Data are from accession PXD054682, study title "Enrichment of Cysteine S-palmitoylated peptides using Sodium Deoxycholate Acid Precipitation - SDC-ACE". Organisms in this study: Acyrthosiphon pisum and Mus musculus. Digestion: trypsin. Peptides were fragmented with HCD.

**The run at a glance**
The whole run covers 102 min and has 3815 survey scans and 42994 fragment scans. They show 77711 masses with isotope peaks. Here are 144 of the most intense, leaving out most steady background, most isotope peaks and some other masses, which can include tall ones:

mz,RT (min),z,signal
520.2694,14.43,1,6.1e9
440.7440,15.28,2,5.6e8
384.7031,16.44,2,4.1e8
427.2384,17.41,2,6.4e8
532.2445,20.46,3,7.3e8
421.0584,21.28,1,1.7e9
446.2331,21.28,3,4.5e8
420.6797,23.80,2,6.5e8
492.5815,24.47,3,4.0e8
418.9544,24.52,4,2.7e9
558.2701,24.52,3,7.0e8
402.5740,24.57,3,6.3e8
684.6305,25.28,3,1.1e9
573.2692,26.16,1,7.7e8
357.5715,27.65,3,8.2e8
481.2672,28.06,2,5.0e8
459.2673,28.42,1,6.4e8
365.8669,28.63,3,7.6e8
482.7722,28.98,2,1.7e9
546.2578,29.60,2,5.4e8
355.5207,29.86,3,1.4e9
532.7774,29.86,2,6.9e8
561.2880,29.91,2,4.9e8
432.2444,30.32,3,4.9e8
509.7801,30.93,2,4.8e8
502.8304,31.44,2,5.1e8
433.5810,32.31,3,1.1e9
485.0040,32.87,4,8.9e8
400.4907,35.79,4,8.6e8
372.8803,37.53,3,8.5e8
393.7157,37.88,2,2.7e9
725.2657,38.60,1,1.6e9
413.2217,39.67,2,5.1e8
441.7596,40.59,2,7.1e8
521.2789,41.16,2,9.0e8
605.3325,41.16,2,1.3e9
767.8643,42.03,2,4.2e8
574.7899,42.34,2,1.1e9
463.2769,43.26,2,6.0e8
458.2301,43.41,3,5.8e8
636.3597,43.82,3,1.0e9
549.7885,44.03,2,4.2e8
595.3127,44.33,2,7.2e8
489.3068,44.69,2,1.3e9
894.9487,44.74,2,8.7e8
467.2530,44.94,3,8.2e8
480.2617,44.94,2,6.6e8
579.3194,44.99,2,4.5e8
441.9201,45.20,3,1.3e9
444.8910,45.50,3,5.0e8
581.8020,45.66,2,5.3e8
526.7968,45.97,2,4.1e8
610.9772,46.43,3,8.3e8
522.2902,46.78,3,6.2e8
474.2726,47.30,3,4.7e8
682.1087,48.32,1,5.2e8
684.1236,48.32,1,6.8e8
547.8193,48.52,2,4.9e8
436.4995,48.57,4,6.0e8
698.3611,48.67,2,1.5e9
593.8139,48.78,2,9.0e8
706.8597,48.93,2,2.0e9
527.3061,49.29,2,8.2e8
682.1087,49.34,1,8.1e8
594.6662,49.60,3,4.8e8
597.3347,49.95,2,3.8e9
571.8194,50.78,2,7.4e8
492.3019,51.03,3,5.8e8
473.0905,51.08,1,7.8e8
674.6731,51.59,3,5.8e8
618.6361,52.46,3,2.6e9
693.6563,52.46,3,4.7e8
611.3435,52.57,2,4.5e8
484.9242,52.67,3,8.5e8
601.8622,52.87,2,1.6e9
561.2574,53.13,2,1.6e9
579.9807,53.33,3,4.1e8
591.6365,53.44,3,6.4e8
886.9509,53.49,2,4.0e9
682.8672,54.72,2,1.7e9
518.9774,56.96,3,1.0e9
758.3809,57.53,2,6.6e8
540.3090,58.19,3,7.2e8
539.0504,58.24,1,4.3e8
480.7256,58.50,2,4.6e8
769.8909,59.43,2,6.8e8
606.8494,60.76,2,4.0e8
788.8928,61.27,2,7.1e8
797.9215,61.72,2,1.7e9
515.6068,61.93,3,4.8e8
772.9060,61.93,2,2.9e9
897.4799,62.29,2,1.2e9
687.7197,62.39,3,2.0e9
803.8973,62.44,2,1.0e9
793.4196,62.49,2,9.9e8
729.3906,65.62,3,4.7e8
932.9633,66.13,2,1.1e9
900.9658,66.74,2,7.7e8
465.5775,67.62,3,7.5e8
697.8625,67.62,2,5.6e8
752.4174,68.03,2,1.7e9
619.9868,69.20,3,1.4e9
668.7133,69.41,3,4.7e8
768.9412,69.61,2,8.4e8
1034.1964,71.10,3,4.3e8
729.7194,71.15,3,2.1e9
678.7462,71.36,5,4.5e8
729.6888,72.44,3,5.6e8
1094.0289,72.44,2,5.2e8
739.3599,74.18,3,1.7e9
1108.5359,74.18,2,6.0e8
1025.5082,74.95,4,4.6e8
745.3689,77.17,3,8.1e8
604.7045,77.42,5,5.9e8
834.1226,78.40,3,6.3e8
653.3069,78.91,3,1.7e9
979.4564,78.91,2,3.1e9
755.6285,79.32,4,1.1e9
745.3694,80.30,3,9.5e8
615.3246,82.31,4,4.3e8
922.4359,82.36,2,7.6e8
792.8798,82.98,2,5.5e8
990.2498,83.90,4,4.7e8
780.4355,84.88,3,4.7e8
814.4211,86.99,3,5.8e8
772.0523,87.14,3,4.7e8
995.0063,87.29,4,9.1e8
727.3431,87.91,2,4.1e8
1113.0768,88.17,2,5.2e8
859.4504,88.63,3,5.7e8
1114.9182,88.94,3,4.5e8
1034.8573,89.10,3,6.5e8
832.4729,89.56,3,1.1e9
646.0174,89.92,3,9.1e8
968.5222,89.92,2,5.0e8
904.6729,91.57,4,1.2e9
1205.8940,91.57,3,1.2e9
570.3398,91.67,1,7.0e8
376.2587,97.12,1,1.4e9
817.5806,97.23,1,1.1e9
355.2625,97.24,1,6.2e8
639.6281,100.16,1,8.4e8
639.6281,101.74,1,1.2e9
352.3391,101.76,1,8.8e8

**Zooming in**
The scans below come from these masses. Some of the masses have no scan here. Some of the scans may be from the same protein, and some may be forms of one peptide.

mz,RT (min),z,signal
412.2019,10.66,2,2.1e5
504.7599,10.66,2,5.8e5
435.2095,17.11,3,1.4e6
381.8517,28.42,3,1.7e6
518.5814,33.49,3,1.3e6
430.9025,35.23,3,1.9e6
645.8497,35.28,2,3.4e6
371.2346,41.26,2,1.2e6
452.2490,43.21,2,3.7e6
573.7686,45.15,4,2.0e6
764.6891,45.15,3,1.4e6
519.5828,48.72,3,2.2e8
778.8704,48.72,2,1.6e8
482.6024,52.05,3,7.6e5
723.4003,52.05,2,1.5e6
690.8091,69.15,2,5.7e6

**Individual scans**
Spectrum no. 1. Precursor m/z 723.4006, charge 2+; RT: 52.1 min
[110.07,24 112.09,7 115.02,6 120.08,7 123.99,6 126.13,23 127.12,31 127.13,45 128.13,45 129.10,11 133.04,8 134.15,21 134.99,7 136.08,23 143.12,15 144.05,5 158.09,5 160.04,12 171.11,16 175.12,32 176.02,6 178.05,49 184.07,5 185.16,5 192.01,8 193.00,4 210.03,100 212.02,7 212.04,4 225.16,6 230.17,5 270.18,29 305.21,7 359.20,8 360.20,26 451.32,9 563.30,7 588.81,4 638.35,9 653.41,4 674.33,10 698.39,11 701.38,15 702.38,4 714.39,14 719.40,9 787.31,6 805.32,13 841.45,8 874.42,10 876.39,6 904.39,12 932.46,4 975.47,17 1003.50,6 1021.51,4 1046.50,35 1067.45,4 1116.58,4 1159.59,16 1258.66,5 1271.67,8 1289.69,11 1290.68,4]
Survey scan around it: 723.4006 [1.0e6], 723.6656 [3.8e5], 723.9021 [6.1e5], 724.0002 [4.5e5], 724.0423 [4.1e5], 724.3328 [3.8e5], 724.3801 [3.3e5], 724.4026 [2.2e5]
First choice: GIVIATGDRTVMGR (90%)
Annotated peaks: 1046.50 y10-NH3, 175.12 y1, 270.18 b3, 975.47 y9-NH3, 171.11 b2, 1159.59 y11-NH3, 701.38 y6-H2O, 143.12 a2, 714.39 precursor-H2O++, 874.42 y8-NH3, 719.40 y6, 638.35 y12++, 1271.67 b13, 563.30 y5, 112.09 immonium R-NH3, 158.09 y1-NH3, 1258.66 y12-NH3, 702.38 y6-NH3, 588.81 y11++

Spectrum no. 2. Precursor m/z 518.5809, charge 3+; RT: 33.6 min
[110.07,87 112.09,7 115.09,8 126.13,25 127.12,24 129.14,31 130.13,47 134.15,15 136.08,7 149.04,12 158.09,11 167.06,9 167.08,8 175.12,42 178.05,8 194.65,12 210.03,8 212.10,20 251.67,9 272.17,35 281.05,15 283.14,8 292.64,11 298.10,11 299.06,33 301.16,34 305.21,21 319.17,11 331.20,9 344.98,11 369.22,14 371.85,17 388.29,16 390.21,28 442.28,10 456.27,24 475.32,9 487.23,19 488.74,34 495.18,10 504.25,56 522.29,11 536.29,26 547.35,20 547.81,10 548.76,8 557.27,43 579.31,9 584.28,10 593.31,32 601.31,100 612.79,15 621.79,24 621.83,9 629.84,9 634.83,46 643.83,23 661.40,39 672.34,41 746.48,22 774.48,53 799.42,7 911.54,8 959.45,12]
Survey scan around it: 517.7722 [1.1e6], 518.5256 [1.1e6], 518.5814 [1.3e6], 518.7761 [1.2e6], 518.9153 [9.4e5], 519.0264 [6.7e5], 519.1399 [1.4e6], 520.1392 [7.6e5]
First choice: (pyro)-QTVEHC(cam)QYRPPR (99%)
Annotated peaks: 110.07 immonium H, 557.27 y8++, 175.12 y1, 272.17 y2, 488.74 y7++, 621.79 y9++, 612.79 y9-H2O++, 369.22 y3, 959.45 y7-NH3, 158.09 y1-NH3, 548.76 y8-NH3++, 799.42 y6-NH3, 112.09 immonium R-NH3, 136.08 immonium Y

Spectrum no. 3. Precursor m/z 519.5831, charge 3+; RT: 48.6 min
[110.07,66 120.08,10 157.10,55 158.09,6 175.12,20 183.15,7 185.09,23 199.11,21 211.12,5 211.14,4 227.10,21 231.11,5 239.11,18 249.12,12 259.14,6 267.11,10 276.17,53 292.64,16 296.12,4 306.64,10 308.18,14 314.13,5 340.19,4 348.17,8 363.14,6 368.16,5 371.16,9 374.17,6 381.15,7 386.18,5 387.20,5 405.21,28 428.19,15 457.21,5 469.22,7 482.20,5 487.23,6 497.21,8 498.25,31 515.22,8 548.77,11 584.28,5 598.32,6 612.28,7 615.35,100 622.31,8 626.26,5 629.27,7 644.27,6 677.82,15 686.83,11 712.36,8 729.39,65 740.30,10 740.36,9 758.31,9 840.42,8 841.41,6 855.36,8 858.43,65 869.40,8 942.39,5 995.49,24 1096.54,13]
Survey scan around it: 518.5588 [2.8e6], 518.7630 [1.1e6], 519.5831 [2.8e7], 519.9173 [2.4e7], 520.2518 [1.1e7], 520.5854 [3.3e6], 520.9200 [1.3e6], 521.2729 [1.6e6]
First choice: SPEFTHENPLETR (99%)
Annotated peaks: 615.35 y5, 110.07 immonium H, 858.43 y7, 729.39 y6, 157.10 a2, 276.17 y2, 498.25 y8++, 405.21 y3, 995.49 y8, 185.09 b2, 199.11 internal PE-CO, 227.10 internal PE, 175.12 y1, 239.11 internal TH, 677.82 y11-H2O++, 308.18 y5++, 1096.54 y9, 249.12 internal FT, 548.77 y9++, 686.83 y11++, 120.08 immonium F, 267.11 internal HE, 712.36 y6-NH3, 515.22 internal EFTH, 622.31 y10++, 840.42 y7-H2O, 183.15 internal PL-CO, 612.28 internal PEFTH, 381.15 internal HEN, 374.17 internal PEF, 598.32 y5-NH3, 841.41 y7-NH3, 158.09 y1-NH3, 259.14 y2-NH3, 363.14 internal HEN-H2O, 314.13 b3, 368.16 internal THE, 386.18 internal FTH, 942.39 b8, 211.12 internal TH-CO, 231.11 internal FT-H2O, 387.20 y3-H2O, 482.20 internal THEN, 211.14 internal PL, 340.19 internal PLE, 296.12 b3-H2O

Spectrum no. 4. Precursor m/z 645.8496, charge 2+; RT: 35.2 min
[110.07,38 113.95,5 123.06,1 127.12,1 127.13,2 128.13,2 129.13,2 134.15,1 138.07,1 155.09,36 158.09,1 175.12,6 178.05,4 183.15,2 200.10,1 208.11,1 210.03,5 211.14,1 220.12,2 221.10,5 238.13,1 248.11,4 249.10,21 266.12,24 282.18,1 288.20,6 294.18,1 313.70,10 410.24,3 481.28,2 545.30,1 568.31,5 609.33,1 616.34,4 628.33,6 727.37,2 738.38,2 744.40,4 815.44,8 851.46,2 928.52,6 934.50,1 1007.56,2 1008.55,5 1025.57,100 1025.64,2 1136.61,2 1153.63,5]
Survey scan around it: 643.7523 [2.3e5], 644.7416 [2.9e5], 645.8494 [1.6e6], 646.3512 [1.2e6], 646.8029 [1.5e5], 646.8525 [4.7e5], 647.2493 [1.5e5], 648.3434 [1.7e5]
First choice: HQPLAQAQELR (99%)
Annotated peaks: 1025.57 y9, 110.07 immonium H, 266.12 b2, 249.10 b2-NH3, 815.44 y7, 928.52 y8, 175.12 y1, 288.20 y2, 1153.63 y10, 568.31 y10-H2O++, 1008.55 y9-NH3, 744.40 y6, 248.11 b2-H2O, 616.34 y5, 410.24 internal QPLA, 1136.61 y10-NH3, 1007.56 y9-H2O, 481.28 internal PLAQA, 183.15 internal PL-CO, 727.37 y6-NH3, 200.10 internal AQ, 211.14 internal PL, 545.30 y4, 609.33 internal PLAQAQ, 282.18 internal PLA, 158.09 y1-NH3, 238.13 a2

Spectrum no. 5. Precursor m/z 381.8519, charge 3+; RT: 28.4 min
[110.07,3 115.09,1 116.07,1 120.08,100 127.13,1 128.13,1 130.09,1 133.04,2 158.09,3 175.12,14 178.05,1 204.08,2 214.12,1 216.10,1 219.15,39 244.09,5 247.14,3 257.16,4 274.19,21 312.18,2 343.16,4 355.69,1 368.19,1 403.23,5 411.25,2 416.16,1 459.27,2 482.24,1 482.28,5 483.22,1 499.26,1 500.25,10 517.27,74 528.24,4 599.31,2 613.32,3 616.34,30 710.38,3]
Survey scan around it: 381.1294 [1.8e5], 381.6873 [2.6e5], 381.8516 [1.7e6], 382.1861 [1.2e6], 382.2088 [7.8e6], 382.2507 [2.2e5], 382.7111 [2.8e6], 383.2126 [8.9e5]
First choice: C(cam)ATTPMAVHR (90%)
Annotated peaks: 175.12 y1, 482.28 y4, 613.32 y5, 110.07 immonium H, 158.09 y1-NH3, 710.38 y6, 204.08 a2, 133.04 a1, 411.25 y3, 312.18 y2, 416.16 b4-H2O, 355.69 y6++

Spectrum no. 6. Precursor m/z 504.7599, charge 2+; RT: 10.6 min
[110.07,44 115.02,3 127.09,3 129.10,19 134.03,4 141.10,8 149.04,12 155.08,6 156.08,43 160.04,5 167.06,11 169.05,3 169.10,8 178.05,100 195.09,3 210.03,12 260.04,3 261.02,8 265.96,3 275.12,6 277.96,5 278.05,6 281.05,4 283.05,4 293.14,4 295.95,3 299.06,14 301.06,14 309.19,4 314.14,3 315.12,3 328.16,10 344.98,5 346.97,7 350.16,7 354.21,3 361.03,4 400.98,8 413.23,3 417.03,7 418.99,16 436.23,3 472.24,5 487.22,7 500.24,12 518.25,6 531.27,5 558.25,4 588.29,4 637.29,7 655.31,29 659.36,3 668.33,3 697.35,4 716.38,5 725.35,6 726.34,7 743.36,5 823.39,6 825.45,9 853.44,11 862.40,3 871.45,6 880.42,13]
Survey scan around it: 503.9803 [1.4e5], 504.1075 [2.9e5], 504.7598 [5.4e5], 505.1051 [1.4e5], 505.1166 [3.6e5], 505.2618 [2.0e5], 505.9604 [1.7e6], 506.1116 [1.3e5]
First choice: KGPAPAHGHH (99%)
Annotated peaks: 110.07 immonium H, 156.08 y1, 655.31 y6, 880.42 y9, 500.24 internal PAHGH, 853.44 b9, 328.16 y6++, 825.45 a9, 169.10 b2-NH3, 487.22 y4, 350.16 y3, 726.34 y7, 275.12 y2-H2O, 823.39 y8, 716.38 b8, 531.27 internal PAPAHG, 293.14 y2, 558.25 y5, 659.36 b7, 354.21 b4

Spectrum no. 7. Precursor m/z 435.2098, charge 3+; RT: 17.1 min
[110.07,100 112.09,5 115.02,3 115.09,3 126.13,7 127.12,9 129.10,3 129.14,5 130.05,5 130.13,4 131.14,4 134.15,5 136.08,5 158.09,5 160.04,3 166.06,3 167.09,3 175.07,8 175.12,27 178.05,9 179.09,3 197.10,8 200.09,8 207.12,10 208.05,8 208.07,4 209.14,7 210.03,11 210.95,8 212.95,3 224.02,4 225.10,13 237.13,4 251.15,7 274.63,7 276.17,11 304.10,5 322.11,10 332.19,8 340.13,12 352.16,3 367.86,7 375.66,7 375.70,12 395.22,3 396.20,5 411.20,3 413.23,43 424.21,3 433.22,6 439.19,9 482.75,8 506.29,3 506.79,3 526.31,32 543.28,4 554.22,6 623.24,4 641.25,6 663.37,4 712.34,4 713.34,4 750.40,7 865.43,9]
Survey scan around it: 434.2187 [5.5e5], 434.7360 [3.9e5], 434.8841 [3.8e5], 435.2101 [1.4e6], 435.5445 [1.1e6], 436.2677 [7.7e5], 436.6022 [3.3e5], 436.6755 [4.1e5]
First choice: DSHVDSHLHTR (99%)
Annotated peaks: 110.07 immonium H, 413.23 y3, 526.31 y4, 175.12 y1, 225.10 internal SH, 340.13 b3, 375.70 y6++, 276.17 y2, 322.11 b3-H2O, 207.12 y3++, 865.43 y7, 439.19 b4, 175.07 a2, 332.19 y5++, 482.75 y8++, 197.10 internal SH-CO, 367.86 y9+++, 251.15 internal HL, 750.40 y6, 209.14 internal HV-CO, 554.22 b5, 433.22 y7++, 641.25 b6, 158.09 y1-NH3, 396.20 y3-NH3, 112.09 immonium R-NH3, 237.13 internal HV, 663.37 y5, 623.24 b6-H2O, 352.16 internal HVD, 411.20 a4, 395.22 y3-H2O, 424.21 y7-H2O++

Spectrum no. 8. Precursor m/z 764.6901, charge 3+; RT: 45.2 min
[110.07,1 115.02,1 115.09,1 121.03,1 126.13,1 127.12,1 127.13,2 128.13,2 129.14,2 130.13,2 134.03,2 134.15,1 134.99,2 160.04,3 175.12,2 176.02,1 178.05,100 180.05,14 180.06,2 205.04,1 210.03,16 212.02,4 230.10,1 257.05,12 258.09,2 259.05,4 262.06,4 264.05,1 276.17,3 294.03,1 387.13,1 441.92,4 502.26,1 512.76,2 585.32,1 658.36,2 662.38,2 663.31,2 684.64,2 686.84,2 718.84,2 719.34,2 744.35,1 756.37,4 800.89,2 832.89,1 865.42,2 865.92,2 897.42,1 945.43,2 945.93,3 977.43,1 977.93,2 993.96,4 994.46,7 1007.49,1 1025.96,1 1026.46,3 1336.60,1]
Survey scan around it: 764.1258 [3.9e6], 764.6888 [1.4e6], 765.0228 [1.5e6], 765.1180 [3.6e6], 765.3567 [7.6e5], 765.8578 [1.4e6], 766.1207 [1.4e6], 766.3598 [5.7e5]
First choice: GALPC(cam)ELDQM(ox)HPGPDRPETR (90%)
Annotated peaks: 994.46 y17-CH4SO++ iso1, 993.96 y17-CH4SO++, 756.37 y6-NH3, 945.93 y16-CH4SO++ iso1, 1026.46 y17++ iso1, 276.17 y2, 512.76 y9++, 945.43 y16-CH4SO++, 175.12 y1, 686.84 y12-CH4SO++, 865.92 y15-CH4SO++ iso1, 658.36 y5, 977.93 y16++ iso1, 800.89 y14-CH4SO++, 865.42 y15-CH4SO++, 718.84 y12++, 719.34 y12++ iso1, 1007.49 y9-NH3, 1025.96 y17++, 897.42 y15++, 110.07 immonium H, 832.89 y14++, 977.43 y16++, 502.26 y4

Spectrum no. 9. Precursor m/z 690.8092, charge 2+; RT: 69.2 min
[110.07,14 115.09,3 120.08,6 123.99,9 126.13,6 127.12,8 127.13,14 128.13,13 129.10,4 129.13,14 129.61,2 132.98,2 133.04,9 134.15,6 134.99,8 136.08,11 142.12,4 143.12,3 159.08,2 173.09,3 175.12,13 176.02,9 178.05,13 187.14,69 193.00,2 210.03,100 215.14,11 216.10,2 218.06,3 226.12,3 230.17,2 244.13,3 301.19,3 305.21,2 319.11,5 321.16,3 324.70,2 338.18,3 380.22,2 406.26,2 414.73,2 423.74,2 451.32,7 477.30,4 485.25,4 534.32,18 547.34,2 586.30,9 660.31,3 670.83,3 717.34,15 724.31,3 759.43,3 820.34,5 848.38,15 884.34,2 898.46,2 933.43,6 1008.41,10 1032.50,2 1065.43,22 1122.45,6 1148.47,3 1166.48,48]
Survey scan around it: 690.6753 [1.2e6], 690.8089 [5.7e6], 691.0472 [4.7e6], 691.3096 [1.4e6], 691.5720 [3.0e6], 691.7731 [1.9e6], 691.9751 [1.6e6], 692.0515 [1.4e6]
First choice: TITGC(cam)MMTFYR (99%)
Annotated peaks: 187.14 a2, 1166.48 y9, 1065.43 y8, 848.38 y6, 717.34 y5, 175.12 y1, 215.14 b2, 136.08 immonium Y, 1008.41 y7, 133.04 immonium C(cam), 586.30 y4, 120.08 immonium F, 319.11 internal TGC(cam), 485.25 y3, 321.16 y2-NH3, 218.06 internal GC(cam), 1148.47 y9-H2O, 338.18 y2, 159.08 internal TG

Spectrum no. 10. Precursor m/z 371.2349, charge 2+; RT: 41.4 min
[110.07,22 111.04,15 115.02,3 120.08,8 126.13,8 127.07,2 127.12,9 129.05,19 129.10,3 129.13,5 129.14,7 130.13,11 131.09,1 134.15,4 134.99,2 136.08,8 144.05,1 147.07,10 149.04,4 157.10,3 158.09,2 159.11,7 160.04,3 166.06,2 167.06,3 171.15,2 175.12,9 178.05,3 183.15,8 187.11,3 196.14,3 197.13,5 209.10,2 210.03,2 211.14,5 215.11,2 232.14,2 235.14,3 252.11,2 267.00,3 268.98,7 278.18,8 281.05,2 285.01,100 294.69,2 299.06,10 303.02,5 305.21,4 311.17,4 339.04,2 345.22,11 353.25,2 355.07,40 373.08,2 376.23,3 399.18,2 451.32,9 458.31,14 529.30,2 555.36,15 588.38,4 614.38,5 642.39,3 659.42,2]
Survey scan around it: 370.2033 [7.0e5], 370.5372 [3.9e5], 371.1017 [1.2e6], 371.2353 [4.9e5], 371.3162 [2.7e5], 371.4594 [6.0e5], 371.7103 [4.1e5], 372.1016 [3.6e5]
First choice: VSPLIGR (98%)
Annotated peaks: 555.36 y5, 458.31 y4, 345.22 y3, 175.12 y1, 278.18 y5++, 159.11 a2, 187.11 b2, 642.39 y6, 232.14 y2, 215.11 y2-NH3, 158.09 y1-NH3

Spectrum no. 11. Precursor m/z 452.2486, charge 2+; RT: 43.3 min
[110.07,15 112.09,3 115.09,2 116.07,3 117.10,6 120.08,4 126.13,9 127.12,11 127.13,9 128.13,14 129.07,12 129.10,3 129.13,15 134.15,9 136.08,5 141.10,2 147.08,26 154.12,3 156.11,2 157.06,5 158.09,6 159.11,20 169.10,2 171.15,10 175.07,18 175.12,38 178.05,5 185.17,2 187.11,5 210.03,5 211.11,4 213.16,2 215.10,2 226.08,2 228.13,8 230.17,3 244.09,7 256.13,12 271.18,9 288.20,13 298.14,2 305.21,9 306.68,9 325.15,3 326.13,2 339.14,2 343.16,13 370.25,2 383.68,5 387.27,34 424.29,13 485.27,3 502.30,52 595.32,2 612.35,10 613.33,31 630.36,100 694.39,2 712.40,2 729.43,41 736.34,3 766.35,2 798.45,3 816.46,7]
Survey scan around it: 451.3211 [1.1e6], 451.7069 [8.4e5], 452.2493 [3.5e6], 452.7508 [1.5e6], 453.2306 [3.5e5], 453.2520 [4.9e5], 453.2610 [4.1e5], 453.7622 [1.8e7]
First choice: SSVQDVLR (99%)
Annotated peaks: 630.36 y5, 502.30 y4, 729.43 y6, 175.12 y1, 387.27 y3, 613.33 y5-NH3, 147.08 a2, 159.11 internal SV-CO, 175.07 b2, 288.20 y2, 343.16 internal VQD, 256.13 b3-H2O, 612.35 y5-H2O, 271.18 y2-NH3, 306.68 y5-H2O++, 228.13 internal VQ, 816.46 y7, 244.09 internal QD, 158.09 y1-NH3, 157.06 b2-H2O, 187.11 internal SV, 112.09 immonium R-NH3, 485.27 y4-NH3, 798.45 y7-H2O, 215.10 internal DV, 185.17 internal VL-CO, 213.16 internal VL, 712.40 y6-NH3, 169.10 internal SV-H2O, 370.25 y3-NH3

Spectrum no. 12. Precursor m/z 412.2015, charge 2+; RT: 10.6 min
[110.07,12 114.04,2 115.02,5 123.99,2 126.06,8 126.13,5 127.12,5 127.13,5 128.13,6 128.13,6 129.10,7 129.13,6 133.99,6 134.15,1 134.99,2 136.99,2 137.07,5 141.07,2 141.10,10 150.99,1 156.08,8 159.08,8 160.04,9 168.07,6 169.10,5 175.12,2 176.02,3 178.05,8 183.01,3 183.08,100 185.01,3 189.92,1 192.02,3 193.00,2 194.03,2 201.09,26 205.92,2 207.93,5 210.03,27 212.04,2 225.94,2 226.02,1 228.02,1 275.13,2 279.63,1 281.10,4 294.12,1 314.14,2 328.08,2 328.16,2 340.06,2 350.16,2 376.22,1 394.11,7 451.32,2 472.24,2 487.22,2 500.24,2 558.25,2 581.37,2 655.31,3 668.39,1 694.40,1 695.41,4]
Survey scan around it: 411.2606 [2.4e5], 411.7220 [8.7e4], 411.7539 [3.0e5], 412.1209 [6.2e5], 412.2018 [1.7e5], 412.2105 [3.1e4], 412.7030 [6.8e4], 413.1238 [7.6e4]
Relative to scan 6, the neutral mass is about 185.12 Da lighter. The two peak together, so the shorter may have broken off the longer in the ion source. The peaks in common include that scan's y1, y3, y4, y5, y6 and y6++. Moved by the same mass: scan 6's b4 to 169.10 (b2 here).
First choice: PAPAHGHH (75%); something unlisted (25%)
Annotated peaks: 110.07 immonium H, 141.10 a2, 156.08 y1, 169.10 b2, 655.31 y6, 328.16 y6++, 350.16 y3, 487.22 y4, 275.13 y2-H2O, 558.25 y5, 279.63 y5++

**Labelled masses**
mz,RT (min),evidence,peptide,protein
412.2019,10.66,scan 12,PAPAHGHH (uncertain),"Atp5mj, if the peptide is right"
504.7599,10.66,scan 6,KGPAPAHGHH,Atp5mj
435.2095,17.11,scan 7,DSHVDSHLHTR,Amt
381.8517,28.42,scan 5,C(cam)ATTPMAVHR,Ubr5
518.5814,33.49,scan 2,(pyro)-QTVEHC(cam)QYRPPR,Ubr5
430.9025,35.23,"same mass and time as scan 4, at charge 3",HQPLAQAQELR,Slc19a1
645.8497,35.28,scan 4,HQPLAQAQELR,Slc19a1
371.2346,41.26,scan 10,VSPLIGR,Sfxn1
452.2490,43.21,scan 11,SSVQDVLR,Amt
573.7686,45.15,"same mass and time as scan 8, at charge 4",GALPC(cam)ELDQM(ox)HPGPDRPETR,Slc19a1
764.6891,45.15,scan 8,GALPC(cam)ELDQM(ox)HPGPDRPETR,Slc19a1
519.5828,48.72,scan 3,SPEFTHENPLETR,Atp1a2
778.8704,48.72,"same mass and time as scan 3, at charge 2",SPEFTHENPLETR,Atp1a2
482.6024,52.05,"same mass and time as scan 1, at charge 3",GIVIATGDRTVMGR,Atp1a2
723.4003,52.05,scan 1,GIVIATGDRTVMGR,Atp1a2
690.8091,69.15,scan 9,TITGC(cam)MMTFYR,Sfxn1

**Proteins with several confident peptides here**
- Scans 1 and 3: 2 peptides of Sodium/potassium-transporting ATPase subunit alpha-2 (Atp1a2, Q6PIE5). These scans cover residues 226-238 and 254-267 of its 1020 residues.
- Scans 2 and 5: 2 peptides of E3 ubiquitin-protein ligase UBR5 (Ubr5, Q80TP3). These scans cover residues 1280-1291 and 2261-2270 of its 2792 residues.
- Scans 4 and 8: 2 peptides of Reduced folate transporter (Slc19a1, P41438). These scans cover residues 218-237 and 456-466 of its 512 residues.
- Scans 7 and 11: 2 peptides of Aminomethyltransferase, mitochondrial (Amt, Q8CFA2). These scans cover residues 27-34 and 63-73 of its 403 residues.
- Scans 9 and 10: 2 peptides of Sideroflexin-1 (Sfxn1, Q99JR1). These scans cover residues 102-112 and 172-178 of its 322 residues.